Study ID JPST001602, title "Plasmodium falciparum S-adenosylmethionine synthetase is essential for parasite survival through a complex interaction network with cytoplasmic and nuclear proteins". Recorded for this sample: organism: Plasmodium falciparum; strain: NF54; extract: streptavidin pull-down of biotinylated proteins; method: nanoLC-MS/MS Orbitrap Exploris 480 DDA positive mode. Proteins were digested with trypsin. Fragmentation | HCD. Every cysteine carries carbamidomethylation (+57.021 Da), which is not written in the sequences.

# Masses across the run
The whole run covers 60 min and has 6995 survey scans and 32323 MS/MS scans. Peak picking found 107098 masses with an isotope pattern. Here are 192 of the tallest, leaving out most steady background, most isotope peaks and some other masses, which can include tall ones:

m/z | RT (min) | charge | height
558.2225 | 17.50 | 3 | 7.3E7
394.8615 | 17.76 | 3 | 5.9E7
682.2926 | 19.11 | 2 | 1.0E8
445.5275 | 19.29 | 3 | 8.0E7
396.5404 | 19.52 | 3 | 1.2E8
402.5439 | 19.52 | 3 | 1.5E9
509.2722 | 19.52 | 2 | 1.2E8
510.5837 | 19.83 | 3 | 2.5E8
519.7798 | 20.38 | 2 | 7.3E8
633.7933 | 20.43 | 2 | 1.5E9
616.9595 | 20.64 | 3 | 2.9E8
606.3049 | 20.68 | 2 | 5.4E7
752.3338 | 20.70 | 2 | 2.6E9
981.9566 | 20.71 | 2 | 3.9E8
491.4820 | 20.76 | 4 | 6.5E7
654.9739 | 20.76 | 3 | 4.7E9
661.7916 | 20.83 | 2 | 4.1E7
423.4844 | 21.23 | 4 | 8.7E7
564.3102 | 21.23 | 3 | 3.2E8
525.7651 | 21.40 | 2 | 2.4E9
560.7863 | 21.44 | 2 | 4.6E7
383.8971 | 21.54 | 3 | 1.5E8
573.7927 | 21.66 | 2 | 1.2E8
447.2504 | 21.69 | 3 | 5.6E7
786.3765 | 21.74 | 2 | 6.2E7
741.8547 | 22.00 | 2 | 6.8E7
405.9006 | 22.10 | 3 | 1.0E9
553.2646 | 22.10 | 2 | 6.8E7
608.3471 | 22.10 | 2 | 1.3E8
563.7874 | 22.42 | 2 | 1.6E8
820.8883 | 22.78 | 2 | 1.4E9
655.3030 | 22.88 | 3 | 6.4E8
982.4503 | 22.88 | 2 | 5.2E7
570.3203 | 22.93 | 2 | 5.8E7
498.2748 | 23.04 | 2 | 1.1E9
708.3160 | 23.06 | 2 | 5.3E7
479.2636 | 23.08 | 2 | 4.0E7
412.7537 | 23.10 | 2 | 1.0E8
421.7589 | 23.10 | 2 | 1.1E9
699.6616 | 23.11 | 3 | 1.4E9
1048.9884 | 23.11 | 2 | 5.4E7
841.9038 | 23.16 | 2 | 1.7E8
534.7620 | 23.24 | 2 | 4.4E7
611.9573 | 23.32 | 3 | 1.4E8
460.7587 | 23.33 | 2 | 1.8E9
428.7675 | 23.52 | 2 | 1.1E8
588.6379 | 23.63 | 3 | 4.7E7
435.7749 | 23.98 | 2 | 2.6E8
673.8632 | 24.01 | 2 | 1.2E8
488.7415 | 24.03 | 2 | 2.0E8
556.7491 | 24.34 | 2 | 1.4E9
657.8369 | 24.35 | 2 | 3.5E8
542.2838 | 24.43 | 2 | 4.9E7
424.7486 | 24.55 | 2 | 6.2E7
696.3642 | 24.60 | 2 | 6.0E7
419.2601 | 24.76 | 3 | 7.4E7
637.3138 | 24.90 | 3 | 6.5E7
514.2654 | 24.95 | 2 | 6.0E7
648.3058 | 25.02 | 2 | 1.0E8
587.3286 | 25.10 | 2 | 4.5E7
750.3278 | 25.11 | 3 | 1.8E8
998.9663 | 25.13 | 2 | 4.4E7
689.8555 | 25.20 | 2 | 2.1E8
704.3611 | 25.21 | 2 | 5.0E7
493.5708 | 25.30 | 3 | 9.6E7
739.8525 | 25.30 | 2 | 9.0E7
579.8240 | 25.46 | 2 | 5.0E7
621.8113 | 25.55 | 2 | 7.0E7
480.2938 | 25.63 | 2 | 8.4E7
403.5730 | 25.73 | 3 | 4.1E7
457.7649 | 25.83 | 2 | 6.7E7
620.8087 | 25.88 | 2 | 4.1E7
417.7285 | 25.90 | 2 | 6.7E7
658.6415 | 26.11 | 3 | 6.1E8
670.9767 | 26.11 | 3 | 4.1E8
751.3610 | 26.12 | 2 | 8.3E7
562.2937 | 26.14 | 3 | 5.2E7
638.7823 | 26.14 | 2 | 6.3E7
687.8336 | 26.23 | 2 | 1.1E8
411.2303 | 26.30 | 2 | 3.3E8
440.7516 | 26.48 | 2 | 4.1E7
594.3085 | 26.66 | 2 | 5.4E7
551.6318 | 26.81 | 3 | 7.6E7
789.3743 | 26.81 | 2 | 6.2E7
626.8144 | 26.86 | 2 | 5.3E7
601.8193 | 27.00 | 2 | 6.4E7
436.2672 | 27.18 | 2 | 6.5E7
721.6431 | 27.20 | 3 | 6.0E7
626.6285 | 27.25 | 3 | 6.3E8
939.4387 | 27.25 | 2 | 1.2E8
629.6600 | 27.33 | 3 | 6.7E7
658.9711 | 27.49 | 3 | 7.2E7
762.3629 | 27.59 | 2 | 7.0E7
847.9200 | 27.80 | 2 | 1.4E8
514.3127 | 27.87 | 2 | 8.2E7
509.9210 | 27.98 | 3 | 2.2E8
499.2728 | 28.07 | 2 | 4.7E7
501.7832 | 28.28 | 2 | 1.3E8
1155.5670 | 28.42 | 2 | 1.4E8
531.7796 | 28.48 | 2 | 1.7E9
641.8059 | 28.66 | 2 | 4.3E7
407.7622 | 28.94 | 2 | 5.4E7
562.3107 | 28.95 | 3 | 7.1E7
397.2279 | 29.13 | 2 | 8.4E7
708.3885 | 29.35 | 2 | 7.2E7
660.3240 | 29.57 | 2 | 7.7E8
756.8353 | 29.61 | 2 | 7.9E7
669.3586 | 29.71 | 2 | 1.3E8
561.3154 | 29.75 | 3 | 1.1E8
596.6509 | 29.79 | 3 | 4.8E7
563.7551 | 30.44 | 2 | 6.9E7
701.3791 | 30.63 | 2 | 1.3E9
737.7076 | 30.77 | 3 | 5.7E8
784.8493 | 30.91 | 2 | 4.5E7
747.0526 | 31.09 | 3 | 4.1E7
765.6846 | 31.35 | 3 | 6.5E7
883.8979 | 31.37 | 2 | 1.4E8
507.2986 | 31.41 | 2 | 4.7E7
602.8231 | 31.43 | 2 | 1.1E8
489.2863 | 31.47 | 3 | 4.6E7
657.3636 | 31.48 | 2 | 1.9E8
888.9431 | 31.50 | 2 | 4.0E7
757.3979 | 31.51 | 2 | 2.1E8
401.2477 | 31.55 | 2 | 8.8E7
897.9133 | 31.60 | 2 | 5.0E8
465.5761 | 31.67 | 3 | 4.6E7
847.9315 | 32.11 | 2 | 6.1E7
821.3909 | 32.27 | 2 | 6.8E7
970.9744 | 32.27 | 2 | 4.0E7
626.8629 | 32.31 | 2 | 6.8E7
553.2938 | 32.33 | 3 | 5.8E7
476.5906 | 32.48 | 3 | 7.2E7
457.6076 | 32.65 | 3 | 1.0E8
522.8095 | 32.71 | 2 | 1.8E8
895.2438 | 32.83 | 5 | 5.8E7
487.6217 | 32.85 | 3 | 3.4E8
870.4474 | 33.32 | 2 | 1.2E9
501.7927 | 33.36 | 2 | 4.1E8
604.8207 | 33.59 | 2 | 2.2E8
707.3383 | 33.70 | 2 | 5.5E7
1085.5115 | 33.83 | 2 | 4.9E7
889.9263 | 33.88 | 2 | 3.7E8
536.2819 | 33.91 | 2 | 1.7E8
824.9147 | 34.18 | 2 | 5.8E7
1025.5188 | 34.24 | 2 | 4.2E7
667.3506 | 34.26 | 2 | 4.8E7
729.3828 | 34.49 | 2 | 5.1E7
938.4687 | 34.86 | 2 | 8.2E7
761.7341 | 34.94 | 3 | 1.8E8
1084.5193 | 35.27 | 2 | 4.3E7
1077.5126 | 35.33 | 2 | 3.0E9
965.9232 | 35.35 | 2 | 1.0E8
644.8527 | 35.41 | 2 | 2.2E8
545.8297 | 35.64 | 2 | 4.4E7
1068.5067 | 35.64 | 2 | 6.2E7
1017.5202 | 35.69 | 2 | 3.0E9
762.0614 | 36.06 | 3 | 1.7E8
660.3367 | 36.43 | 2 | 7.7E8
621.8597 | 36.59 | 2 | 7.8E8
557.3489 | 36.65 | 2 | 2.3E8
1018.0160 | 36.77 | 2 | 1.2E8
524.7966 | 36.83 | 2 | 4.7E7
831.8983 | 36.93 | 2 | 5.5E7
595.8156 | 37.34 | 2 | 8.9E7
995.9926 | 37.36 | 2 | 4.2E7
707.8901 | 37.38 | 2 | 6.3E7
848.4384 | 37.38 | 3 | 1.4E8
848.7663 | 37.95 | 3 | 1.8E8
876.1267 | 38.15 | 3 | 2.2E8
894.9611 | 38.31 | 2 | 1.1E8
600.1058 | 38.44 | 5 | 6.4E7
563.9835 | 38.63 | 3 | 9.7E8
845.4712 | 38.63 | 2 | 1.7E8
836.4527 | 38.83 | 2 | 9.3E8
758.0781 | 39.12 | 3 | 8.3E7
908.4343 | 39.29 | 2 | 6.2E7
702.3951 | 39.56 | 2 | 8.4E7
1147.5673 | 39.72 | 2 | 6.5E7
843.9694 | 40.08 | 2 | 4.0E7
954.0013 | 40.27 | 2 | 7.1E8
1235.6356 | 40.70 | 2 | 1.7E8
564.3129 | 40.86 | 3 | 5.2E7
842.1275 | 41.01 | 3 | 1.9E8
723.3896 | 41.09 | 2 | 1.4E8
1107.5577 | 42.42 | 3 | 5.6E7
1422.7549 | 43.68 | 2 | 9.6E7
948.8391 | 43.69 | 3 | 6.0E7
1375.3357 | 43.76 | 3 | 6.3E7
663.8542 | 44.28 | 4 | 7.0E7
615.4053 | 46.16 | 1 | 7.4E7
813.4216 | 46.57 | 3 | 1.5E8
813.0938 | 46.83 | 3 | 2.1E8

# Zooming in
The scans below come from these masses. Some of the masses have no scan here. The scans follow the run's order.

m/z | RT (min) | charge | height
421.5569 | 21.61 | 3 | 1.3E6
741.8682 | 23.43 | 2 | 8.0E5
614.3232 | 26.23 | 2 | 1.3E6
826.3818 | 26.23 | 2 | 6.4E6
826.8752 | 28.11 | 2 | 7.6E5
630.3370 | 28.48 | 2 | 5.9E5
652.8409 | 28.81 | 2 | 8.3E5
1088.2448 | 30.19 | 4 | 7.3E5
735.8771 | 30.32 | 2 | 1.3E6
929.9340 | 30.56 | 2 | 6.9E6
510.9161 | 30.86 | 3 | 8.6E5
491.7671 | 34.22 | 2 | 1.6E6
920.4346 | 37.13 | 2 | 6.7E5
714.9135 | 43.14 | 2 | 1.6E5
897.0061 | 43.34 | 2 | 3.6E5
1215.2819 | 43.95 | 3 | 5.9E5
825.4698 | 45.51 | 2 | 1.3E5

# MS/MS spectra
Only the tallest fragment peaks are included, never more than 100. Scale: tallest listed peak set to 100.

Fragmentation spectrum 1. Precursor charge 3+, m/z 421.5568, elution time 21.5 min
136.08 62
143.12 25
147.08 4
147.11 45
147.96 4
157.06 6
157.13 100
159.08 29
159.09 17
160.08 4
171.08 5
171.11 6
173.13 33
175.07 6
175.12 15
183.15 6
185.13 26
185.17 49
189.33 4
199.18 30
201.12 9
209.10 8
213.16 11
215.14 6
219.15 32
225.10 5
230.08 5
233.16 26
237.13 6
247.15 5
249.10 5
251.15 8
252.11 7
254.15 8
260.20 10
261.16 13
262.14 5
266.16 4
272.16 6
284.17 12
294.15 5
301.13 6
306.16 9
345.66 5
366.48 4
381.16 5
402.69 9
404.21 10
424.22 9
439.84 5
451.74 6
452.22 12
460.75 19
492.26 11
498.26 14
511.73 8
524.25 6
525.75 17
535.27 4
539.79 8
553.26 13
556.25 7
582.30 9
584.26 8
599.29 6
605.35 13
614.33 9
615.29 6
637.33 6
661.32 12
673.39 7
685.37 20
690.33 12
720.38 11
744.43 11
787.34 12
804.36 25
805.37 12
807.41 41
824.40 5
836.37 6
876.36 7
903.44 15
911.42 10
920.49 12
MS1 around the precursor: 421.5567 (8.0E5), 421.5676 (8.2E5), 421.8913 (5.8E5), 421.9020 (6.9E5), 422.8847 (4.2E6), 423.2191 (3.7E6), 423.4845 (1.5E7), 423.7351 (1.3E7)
Candidates:
- VLFVNHENYK, probability 0.99
Identified fragments: {"147.11": "y1", "424.22": "y3", "553.26": "y4", "690.33": "y5", "345.66": "y5^2", "804.36": "y6", "402.69": "y6^2", "903.44": "y7", "452.22": "y7^2", "525.75": "y8^2", "582.30": "y9^2", "213.16": "b2", "147.08": "y2-17^2", "787.34": "y6-17", "185.17": "a2", "136.08": "imm. Y"}

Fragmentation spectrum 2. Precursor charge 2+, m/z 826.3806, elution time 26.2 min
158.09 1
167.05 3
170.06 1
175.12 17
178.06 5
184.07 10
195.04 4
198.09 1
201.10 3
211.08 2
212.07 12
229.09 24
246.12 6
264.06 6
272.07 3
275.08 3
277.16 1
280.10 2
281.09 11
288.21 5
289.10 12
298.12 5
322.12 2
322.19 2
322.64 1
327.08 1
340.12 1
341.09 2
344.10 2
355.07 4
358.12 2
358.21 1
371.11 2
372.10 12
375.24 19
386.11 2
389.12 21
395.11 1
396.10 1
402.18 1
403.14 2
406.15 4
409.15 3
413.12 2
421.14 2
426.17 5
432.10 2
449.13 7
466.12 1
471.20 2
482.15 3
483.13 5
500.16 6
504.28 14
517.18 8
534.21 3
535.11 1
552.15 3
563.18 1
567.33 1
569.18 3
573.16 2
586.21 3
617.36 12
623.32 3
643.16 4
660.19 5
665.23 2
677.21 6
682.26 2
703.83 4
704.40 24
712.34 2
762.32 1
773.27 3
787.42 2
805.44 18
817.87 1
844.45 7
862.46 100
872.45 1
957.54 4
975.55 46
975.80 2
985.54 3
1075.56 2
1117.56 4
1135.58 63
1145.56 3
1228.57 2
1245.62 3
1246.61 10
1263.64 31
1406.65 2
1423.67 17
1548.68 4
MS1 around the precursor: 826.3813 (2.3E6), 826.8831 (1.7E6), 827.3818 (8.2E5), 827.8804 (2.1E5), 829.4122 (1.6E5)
Candidates:
- NNCQCLGTSLESIR, probability 0.99
Identified fragments: {"175.12": "y1", "288.21": "y2", "375.24": "y3", "504.28": "y4", "617.36": "y5", "704.40": "y6", "805.44": "y7", "862.46": "y8", "975.55": "y9", "1135.58": "y10", "1263.64": "y11", "1423.67": "y12", "712.34": "y12^2", "229.09": "b2", "389.12": "b3", "517.18": "b4", "677.21": "b5", "158.09": "y1-17", "358.21": "y3-17", "844.45": "y8-18", "957.54": "y9-18", "1117.56": "y10-18", "1245.62": "y11-18", "1246.61": "y11-17", "623.32": "y11-18^2", "1406.65": "y12-17", "703.83": "y12-17^2", "211.08": "b2-18", "212.07": "b2-17", "371.11": "b3-18", "372.10": "b3-17", "500.16": "b4-17", "660.19": "b5-17", "773.27": "b6-17", "201.10": "a2", "817.87": "p-17^2", "275.08": "int(NC)", "289.10": "int(CQ)", "402.18": "int(QCL)", "403.14": "int(NCQ)", "449.13": "int(CQC)"}

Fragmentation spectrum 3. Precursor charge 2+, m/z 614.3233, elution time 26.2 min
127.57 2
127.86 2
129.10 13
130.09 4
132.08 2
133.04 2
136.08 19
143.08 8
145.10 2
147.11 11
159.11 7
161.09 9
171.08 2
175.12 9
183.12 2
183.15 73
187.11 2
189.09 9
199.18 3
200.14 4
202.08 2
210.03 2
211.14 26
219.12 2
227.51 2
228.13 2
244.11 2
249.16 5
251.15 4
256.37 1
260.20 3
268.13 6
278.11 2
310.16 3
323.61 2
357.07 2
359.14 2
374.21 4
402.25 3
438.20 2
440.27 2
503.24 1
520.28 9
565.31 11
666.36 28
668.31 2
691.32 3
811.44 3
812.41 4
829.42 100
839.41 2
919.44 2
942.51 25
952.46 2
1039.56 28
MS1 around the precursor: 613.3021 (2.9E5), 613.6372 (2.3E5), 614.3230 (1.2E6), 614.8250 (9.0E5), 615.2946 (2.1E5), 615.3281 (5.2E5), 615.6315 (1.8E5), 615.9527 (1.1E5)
Candidates:
- STPIYTYNLR, probability 0.99
Identified fragments: {"175.12": "y1", "402.25": "y3", "565.31": "y4", "666.36": "y5", "829.42": "y6", "942.51": "y7", "1039.56": "y8", "520.28": "y8^2", "189.09": "b2", "171.08": "b2-18", "268.13": "b3-18", "161.09": "a2", "183.15": "int(PI-28)", "200.14": "int(NL-28)", "211.14": "int(PI)", "228.13": "int(NL)", "278.11": "int(YN)", "136.08": "imm. Y"}

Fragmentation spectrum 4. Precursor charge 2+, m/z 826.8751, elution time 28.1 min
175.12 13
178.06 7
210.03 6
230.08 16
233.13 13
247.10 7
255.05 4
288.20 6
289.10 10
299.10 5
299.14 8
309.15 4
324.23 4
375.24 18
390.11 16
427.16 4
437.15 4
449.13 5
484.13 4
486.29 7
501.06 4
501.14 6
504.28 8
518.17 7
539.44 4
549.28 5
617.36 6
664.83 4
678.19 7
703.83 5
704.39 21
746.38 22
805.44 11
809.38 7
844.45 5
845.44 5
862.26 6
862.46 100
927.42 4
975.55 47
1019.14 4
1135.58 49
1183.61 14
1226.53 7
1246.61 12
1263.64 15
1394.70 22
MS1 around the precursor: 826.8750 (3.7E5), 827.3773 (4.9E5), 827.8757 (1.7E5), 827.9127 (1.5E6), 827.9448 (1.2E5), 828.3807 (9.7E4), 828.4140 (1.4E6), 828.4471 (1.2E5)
Compared with scan 2, this peptide measures about 0.99 Da heavier. The peaks in common include that scan's y4, y5, y6, y7, y8, y9, y10 and y11. Moved by the same mass: that scan's b2 to 230.08, b3 to 390.11, b4 to 518.17, b5 to 678.19.
Candidates:
- N[+0.9840]NCQCLGTSLESIR, probability 0.55
- NN[+0.9840]CQCLGTSLESIR, probability 0.40
Identified fragments, taking the likeliest candidate: {"175.12": "y1", "288.20": "y2", "375.24": "y3", "504.28": "y4", "617.36": "y5", "704.39": "y6", "805.44": "y7", "862.46": "y8", "975.55": "y9", "1135.58": "y10", "1263.64": "y11", "230.08": "b2", "390.11": "b3", "518.17": "b4", "678.19": "b5", "844.45": "y8-18", "845.44": "y8-17", "1246.61": "y11-17", "703.83": "y12-17^2", "501.14": "b4-17", "289.10": "int(CQ)", "449.13": "int(CQC)"}

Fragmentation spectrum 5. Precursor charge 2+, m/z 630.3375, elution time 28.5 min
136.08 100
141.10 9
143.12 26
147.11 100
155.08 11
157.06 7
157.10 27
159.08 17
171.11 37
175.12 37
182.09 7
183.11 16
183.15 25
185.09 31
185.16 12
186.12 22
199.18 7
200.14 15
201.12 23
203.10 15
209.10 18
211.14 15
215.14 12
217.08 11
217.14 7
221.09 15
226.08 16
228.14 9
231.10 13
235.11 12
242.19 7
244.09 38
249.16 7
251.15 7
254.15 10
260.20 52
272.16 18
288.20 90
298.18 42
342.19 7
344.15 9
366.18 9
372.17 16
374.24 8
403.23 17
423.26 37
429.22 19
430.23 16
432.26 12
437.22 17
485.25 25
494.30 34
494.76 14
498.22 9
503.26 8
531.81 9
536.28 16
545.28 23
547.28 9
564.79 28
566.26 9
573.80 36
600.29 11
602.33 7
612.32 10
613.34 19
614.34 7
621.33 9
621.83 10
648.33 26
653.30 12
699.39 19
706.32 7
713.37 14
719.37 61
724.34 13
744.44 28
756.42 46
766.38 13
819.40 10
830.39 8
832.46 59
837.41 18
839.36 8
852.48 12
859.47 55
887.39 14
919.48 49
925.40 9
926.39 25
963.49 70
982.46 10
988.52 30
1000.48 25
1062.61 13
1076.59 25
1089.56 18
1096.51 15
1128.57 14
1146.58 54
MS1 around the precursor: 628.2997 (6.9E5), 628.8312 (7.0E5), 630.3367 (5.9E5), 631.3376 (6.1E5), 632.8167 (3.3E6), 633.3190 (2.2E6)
Candidates:
- LGTEDLHAYLK, probability 0.99
Identified fragments: {"147.11": "y1", "260.20": "y2", "423.26": "y3", "494.30": "y4", "744.44": "y6", "859.47": "y7", "430.23": "y7^2", "988.52": "y8", "494.76": "y8^2", "1089.56": "y9", "545.28": "y9^2", "1146.58": "y10", "573.80": "y10^2", "171.11": "b2", "272.16": "b3", "766.38": "b7", "837.41": "b8", "1000.48": "b9", "242.19": "y2-18", "614.34": "y5-17", "536.28": "y9-18^2", "1128.57": "y10-18", "564.79": "y10-18^2", "254.15": "b3-18", "498.22": "b5-18", "819.40": "b8-18", "982.46": "b9-18", "143.12": "a2", "621.33": "p-18^2", "621.83": "p-17^2", "366.18": "int(DLH)", "437.22": "int(DLHA)", "485.25": "int(LHAY)", "136.08": "imm. Y"}

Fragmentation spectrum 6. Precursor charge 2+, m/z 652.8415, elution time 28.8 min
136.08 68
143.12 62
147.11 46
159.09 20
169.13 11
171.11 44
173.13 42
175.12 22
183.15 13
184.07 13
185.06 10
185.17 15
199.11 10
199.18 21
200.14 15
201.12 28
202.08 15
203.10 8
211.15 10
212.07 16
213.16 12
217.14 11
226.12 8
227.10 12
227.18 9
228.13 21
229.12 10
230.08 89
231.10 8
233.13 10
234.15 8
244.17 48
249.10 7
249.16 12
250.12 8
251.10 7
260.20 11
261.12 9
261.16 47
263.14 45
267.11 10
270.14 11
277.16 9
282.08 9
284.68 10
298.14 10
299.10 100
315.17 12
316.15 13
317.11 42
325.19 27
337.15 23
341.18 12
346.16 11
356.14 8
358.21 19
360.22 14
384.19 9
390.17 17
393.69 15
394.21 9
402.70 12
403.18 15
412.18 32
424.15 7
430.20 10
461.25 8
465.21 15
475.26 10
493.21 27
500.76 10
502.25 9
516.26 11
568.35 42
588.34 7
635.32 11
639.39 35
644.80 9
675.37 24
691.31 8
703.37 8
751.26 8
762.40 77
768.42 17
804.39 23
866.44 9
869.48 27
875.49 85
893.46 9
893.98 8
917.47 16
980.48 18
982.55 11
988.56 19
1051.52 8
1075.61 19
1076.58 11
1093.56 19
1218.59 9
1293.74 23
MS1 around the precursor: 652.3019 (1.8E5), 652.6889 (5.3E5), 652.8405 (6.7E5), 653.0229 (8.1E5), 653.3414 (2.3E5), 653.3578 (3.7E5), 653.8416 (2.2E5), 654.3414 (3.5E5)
Candidates:
- NDSIISSLDVNK, probability 0.99
Identified fragments: {"147.11": "y1", "261.16": "y2", "360.22": "y3", "475.26": "y4", "588.34": "y5", "675.37": "y6", "762.40": "y7", "875.49": "y8", "988.56": "y9", "1075.61": "y10", "230.08": "b2", "317.11": "b3", "430.20": "b4", "212.07": "b2-18", "299.10": "b3-18", "412.18": "b4-18", "202.08": "a2", "298.14": "int(DSI-18)", "316.15": "int(DSI)", "403.18": "int(SSLD)"}
Probably co-isolated: VAPEEHPTLLTEAPLNPK [z=3] - b2 171.11, y2 244.17, y3 358.21, y5 568.35, y6 639.39, y7 768.42, y8 869.48, y12 1293.74

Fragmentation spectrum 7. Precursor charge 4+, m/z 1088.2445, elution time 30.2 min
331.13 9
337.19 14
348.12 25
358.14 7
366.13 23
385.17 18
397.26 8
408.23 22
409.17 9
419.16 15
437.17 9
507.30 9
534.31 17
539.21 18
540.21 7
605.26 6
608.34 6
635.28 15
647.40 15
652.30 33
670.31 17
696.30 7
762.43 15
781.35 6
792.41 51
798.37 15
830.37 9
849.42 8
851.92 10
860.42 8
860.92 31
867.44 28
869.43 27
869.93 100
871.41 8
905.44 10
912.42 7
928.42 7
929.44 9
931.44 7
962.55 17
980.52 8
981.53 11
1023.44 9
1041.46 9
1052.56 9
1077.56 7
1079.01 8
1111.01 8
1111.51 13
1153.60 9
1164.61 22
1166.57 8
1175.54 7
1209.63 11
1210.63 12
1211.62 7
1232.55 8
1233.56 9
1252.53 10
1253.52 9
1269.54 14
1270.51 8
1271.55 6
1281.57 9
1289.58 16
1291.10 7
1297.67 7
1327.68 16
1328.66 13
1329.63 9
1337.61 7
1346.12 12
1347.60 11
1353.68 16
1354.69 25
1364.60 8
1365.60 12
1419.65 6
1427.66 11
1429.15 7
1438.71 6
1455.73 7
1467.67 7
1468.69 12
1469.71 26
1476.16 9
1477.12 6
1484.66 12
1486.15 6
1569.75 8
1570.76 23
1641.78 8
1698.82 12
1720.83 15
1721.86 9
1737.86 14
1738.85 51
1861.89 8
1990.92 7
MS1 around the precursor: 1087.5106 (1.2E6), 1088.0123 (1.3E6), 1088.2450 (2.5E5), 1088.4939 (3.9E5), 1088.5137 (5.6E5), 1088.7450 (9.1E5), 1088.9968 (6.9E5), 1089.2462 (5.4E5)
Candidates:
- EPSENIQNENNINYLNNETEEYNEQYSDSIDIHLHK, probability 0.99
Identified fragments: {"397.26": "y3", "534.31": "y4", "647.40": "y5", "762.43": "y6", "962.55": "y8", "1077.56": "y9", "1164.61": "y10", "1327.68": "y11", "1455.73": "y12", "1698.82": "y14", "1861.89": "y15", "931.44": "y15^2", "1990.92": "y16", "1111.01": "y18^2", "1175.54": "y19^2", "1232.55": "y20^2", "1289.58": "y21^2", "1346.12": "y22^2", "1427.66": "y23^2", "1484.66": "y24^2", "670.31": "b6", "798.37": "b7", "912.42": "b8", "1041.46": "b9", "1269.54": "b11", "1438.71": "y12-17", "1337.61": "y22-17^2", "1476.16": "y24-17^2", "539.21": "b5-18", "540.21": "b5-17", "652.30": "b6-18", "781.35": "b7-17", "1023.44": "b9-18", "1252.53": "b11-17", "1364.60": "b12-18", "1365.60": "b12-17", "331.13": "int(SEN)", "348.12": "int(YSD-18)", "358.14": "int(NEN)", "366.13": "int(YSD)", "1111.51": "y18^2 13C"}

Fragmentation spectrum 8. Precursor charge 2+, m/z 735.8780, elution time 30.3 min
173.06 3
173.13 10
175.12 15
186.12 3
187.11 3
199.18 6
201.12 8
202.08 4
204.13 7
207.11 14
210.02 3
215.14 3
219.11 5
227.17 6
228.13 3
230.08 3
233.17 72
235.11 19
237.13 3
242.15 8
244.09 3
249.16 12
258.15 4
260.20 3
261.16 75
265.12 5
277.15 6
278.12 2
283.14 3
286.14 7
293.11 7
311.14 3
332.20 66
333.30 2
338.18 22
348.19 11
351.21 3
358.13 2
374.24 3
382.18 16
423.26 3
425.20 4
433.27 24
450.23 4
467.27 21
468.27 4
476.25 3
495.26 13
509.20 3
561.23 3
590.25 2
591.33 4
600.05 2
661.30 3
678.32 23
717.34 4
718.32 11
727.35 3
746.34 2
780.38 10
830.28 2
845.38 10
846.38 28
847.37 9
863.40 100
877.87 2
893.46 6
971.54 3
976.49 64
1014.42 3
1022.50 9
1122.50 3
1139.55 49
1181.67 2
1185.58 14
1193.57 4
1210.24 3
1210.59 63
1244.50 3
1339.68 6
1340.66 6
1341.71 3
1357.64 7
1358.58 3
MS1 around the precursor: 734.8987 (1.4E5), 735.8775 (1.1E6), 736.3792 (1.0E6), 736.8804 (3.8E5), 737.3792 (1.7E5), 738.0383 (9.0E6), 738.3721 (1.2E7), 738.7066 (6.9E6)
Candidates:
- LFAYIQGPNEYR, probability 0.99
Identified fragments: {"175.12": "y1", "338.18": "y2", "678.32": "y5", "863.40": "y7", "976.49": "y8", "1139.55": "y9", "1210.59": "y10", "261.16": "b2", "332.20": "b3", "495.26": "b4", "661.30": "y5-17", "718.32": "y6-17", "845.38": "y7-18", "846.38": "y7-17", "1193.57": "y10-17", "233.17": "a2", "467.27": "a4", "727.35": "p-17^2", "207.11": "int(AY-28)", "219.11": "int(FA)", "235.11": "int(AY)", "242.15": "int(IQ)", "244.09": "int(NE)", "249.16": "int(YI-28)", "265.12": "int(EY-28)", "277.15": "int(YI)", "293.11": "int(EY)", "348.19": "int(AYI)", "382.18": "int(FAY)"}

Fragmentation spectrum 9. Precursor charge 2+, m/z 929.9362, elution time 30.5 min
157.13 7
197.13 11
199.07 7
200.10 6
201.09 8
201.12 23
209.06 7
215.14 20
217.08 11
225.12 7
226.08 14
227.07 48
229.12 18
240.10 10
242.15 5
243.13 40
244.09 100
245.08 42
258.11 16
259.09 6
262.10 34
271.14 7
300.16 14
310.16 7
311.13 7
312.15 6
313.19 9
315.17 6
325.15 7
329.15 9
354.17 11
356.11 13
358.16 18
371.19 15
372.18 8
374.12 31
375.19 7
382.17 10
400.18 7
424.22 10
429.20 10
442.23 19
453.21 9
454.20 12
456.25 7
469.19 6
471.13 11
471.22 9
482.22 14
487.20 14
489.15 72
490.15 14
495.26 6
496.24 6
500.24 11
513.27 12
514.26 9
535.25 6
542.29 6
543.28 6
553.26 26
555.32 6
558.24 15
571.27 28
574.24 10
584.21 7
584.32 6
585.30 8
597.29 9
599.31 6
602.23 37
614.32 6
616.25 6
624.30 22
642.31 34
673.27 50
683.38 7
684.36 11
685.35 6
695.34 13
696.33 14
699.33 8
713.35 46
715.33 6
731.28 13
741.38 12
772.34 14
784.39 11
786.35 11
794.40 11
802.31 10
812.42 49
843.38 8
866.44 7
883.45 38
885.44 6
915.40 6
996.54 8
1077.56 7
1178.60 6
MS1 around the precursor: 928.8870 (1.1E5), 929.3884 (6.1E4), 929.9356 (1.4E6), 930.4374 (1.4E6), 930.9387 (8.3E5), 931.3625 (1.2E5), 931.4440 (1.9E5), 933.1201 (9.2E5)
Candidates:
- ELEQAAAVAIDEEDIEN, probability 0.99
Identified fragments: {"262.10": "y2", "375.19": "y3", "243.13": "b2", "372.18": "b3", "500.24": "b4", "571.27": "b5", "642.31": "b6", "713.35": "b7", "812.42": "b8", "883.45": "b9", "996.54": "b10", "244.09": "y2-18", "245.08": "y2-17", "358.16": "y3-17", "602.23": "y5-17", "731.28": "y6-17", "225.12": "b2-18", "354.17": "b3-18", "482.22": "b4-18", "553.26": "b5-18", "624.30": "b6-18", "695.34": "b7-18", "794.40": "b8-18", "215.14": "a2", "543.28": "a5", "614.32": "a6", "685.35": "a7", "200.10": "int(QA)", "201.12": "int(ID-28)", "229.12": "int(ID)", "240.10": "int(EQ-18)", "242.15": "int(AAV)", "258.11": "int(EQ)", "259.09": "int(EE)", "271.14": "int(QAA)", "300.16": "int(AID)", "311.13": "int(EQA-18)", "313.19": "int(AAAV)", "329.15": "int(EQA)", "356.11": "int(DEE-18)", "371.19": "int(LEQ)", "374.12": "int(DEE)", "429.20": "int(AIDE)", "442.23": "int(LEQA)", "487.20": "int(IDEE)", "489.15": "int(DEED)"}

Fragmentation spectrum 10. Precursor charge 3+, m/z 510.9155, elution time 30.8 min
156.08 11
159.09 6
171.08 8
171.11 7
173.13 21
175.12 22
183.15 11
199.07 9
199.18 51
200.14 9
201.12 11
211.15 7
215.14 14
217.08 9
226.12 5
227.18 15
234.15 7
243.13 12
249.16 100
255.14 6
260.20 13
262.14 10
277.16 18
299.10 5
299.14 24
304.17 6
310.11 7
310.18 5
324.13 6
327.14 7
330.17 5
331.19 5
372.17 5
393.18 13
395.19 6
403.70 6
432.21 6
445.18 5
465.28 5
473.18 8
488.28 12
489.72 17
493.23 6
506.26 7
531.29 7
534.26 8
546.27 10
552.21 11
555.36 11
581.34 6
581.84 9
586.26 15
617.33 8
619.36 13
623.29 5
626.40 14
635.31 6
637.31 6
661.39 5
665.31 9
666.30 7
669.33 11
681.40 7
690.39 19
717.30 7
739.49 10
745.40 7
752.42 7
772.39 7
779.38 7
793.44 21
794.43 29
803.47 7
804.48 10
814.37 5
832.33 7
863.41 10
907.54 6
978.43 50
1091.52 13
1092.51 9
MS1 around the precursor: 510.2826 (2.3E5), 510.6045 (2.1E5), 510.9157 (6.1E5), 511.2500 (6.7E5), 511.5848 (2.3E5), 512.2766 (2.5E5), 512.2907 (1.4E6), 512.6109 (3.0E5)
Candidates:
- LYYLN[+0.9840]GHYLMDK, probability 0.99
Identified fragments: {"262.14": "y2", "393.18": "y3", "506.26": "y4", "669.33": "y5", "403.70": "y6^2", "863.41": "y7", "432.21": "y7^2", "978.43": "y8", "489.72": "y8^2", "1091.52": "y9", "546.27": "y9^2", "277.16": "b2", "635.31": "b10^2", "249.16": "a2", "310.11": "int(N[+0.9840]GH)", "473.18": "int(N[+0.9840]GHY)"}

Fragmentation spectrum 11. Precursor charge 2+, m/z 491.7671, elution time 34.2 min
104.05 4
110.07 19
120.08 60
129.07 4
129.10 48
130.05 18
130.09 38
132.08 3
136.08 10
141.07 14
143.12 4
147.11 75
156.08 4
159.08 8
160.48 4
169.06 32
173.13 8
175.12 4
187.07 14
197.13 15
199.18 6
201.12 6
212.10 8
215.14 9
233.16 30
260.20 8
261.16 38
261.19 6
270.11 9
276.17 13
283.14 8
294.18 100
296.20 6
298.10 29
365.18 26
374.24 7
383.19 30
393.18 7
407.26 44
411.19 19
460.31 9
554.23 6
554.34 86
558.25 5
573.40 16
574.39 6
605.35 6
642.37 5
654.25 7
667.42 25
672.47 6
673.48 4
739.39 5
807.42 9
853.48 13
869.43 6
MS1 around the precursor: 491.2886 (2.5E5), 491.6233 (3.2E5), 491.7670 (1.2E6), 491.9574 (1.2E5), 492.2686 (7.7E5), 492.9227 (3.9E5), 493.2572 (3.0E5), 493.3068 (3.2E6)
Candidates:
- EGEIFLFK, probability 0.99
Identified fragments: {"147.11": "y1", "294.18": "y2", "407.26": "y3", "554.34": "y4", "667.42": "y5", "853.48": "y7", "187.07": "b2", "129.10": "y1-18", "130.09": "y1-17", "276.17": "y2-18", "169.06": "b2-18", "298.10": "b3-18", "411.19": "b4-18", "558.25": "b5-18", "159.08": "a2", "233.16": "int(IF-28)", "261.16": "int(IF)", "374.24": "int(IFL)", "120.08": "imm. F"}

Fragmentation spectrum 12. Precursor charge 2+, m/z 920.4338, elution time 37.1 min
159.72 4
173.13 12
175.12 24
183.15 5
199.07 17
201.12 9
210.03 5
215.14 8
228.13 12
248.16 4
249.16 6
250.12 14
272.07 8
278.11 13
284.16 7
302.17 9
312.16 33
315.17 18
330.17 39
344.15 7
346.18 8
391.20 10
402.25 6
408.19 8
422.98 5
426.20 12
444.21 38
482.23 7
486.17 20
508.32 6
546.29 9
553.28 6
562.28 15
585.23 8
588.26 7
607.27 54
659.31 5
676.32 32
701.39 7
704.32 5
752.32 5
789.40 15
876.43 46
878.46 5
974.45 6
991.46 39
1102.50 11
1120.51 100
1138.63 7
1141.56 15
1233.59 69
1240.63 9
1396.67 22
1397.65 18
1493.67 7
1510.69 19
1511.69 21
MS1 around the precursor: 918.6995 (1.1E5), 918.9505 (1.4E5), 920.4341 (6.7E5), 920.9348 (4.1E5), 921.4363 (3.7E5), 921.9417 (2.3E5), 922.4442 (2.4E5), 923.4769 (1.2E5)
Candidates:
- [+42.0106]-SSLNYIEDSINCNIR, probability 0.99
Identified fragments: {"175.12": "y1", "402.25": "y3", "562.28": "y4", "676.32": "y5", "789.40": "y6", "876.43": "y7", "991.46": "y8", "1120.51": "y9", "1233.59": "y10", "1396.67": "y11", "1510.69": "y12", "330.17": "b3", "444.21": "b4", "607.27": "b5", "974.45": "y8-17", "1102.50": "y9-18", "1493.67": "y12-17", "199.07": "b2-18", "312.16": "b3-18", "426.20": "b4-18", "302.17": "a3", "173.13": "int(SL-28)", "201.12": "int(SL)", "228.13": "int(LN)", "250.12": "int(NY-28)", "278.11": "int(NY)", "315.17": "int(SLN)", "391.20": "int(LNY)", "1511.69": "y12 13C"}

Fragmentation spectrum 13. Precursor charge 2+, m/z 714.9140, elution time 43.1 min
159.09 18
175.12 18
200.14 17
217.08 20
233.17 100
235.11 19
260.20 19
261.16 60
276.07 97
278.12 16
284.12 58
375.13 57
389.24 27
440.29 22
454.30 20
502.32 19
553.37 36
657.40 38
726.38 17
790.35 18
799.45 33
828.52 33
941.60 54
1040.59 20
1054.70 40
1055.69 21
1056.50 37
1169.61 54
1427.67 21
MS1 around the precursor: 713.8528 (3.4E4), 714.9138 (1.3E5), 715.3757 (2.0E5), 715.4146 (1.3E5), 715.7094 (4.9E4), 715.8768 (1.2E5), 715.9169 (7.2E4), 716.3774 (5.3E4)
Candidates:
- DCVILLNVLIEK, probability 0.99
Identified fragments: {"389.24": "y3", "502.32": "y4", "828.52": "y7", "941.60": "y8", "1054.70": "y9", "657.40": "y11^2", "276.07": "b2", "375.13": "b3", "1040.59": "b9", "440.29": "int(LLNV)"}

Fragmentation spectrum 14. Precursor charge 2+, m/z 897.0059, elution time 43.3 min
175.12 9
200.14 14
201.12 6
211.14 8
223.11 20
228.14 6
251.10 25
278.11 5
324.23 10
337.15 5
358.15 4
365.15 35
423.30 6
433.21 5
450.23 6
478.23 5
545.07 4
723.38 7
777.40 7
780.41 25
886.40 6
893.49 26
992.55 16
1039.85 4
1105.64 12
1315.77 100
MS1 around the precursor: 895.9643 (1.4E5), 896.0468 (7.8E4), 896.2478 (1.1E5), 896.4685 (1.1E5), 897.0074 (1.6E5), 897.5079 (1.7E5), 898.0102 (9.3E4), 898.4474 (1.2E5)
Candidates:
- SYNIPLLVLGGGGYTIR, probability 0.99
Identified fragments: {"175.12": "y1", "723.38": "y7", "780.41": "y8", "893.49": "y9", "992.55": "y10", "1105.64": "y11", "1315.77": "y13", "251.10": "b2", "365.15": "b3", "478.23": "b4", "223.11": "a2", "337.15": "a3", "450.23": "a4", "200.14": "int(NI-28)", "211.14": "int(IP)", "228.14": "int(NI)", "278.11": "int(YN)", "324.23": "int(IPL)", "423.30": "int(PLLV)"}

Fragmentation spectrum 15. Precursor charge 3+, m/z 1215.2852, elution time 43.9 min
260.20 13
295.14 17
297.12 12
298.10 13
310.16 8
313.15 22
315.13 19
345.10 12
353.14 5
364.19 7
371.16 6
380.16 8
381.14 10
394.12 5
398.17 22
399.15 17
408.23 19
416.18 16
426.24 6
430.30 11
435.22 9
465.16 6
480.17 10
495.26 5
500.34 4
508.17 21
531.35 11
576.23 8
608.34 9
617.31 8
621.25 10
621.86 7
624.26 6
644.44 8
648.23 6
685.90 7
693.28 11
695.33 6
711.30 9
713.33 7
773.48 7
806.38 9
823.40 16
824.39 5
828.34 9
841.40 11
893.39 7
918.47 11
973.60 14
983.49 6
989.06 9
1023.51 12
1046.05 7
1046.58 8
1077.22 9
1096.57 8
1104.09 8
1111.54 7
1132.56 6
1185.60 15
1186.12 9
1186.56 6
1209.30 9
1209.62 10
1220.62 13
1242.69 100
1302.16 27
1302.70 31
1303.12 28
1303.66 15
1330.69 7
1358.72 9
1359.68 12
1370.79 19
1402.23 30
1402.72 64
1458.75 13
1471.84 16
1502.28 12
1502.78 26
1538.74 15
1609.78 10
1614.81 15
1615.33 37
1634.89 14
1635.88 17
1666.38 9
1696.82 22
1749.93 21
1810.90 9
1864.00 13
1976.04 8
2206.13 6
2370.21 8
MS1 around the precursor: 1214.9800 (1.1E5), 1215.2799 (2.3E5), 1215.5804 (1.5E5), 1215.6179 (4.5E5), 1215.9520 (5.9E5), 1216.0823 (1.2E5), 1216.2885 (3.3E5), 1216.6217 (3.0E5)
Candidates:
- QGETPQSISIYAYDDLIDYTKPGDTVELTGILK, probability 0.99
Identified fragments: {"260.20": "y2", "430.30": "y4", "531.35": "y5", "644.44": "y6", "773.48": "y7", "973.60": "y9", "1242.69": "y12", "621.86": "y12^2", "1370.79": "y13", "685.90": "y13^2", "1471.84": "y14", "1634.89": "y15", "1749.93": "y16", "1046.05": "y19^2", "2206.13": "y20", "1220.62": "y22^2", "1302.16": "y23^2", "1358.72": "y24^2", "1402.23": "y25^2", "1458.75": "y26^2", "1502.28": "y27^2", "1614.81": "y29^2", "315.13": "b3", "416.18": "b4", "841.40": "b8", "297.12": "b3-18", "298.10": "b3-17", "398.17": "b4-18", "399.15": "b4-17", "624.26": "b6-17", "711.30": "b7-17", "823.40": "b8-18", "824.39": "b8-17", "1023.51": "b10-18", "1186.56": "b11-18", "1209.30": "p-18^3", "1209.62": "p-17^3", "295.14": "int(PQS-18)", "313.15": "int(PQS)", "364.19": "int(SIY)", "426.24": "int(PQSI)", "435.22": "int(SIYA)", "465.16": "int(AYDD)", "1402.72": "y25^2 13C", "1502.78": "y27^2 13C", "1615.33": "y29^2 13C", "1635.88": "y15 13C"}

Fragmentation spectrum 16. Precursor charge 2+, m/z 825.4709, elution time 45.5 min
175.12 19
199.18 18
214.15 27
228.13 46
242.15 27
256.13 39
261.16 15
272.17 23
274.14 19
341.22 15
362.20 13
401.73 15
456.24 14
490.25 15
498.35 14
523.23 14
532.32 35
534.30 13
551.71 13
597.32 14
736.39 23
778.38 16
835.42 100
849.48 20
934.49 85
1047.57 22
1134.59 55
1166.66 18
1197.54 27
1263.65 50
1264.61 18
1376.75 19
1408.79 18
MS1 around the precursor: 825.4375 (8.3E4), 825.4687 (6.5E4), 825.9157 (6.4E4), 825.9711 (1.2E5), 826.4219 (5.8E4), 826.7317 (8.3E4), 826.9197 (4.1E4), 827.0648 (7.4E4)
Candidates:
- QLLEGFLLFVQTNK, probability 0.99
Identified fragments: {"261.16": "y2", "362.20": "y3", "490.25": "y4", "736.39": "y6", "849.48": "y7", "1166.66": "y10", "1408.79": "y12", "242.15": "b2", "214.15": "a2"}
Probably co-isolated: SSVLESIVGMDFLPR [z=2] - y1 175.12, y2 272.17, b3 274.14, y4 532.32, y10 1134.59, y11 1263.65

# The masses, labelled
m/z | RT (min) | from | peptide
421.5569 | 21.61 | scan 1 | VLFVNHENYK
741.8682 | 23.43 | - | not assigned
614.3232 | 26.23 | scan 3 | STPIYTYNLR
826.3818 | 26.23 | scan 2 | NNCQCLGTSLESIR
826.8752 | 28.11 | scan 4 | N[+0.9840]NCQCLGTSLESIR (site uncertain)
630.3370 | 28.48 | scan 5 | LGTEDLHAYLK
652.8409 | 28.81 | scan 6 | NDSIISSLDVNK
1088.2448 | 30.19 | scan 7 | EPSENIQNENNINYLNNETEEYNEQYSDSIDIHLHK
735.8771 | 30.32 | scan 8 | LFAYIQGPNEYR
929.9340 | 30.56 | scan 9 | ELEQAAAVAIDEEDIEN
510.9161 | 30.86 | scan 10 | LYYLN[+0.9840]GHYLMDK
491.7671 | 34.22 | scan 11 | EGEIFLFK
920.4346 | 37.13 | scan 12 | [+42.0106]-SSLNYIEDSINCNIR
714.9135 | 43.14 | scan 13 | DCVILLNVLIEK
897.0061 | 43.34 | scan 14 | SYNIPLLVLGGGGYTIR
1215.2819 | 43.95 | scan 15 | QGETPQSISIYAYDDLIDYTKPGDTVELTGILK
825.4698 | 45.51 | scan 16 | QLLEGFLLFVQTNK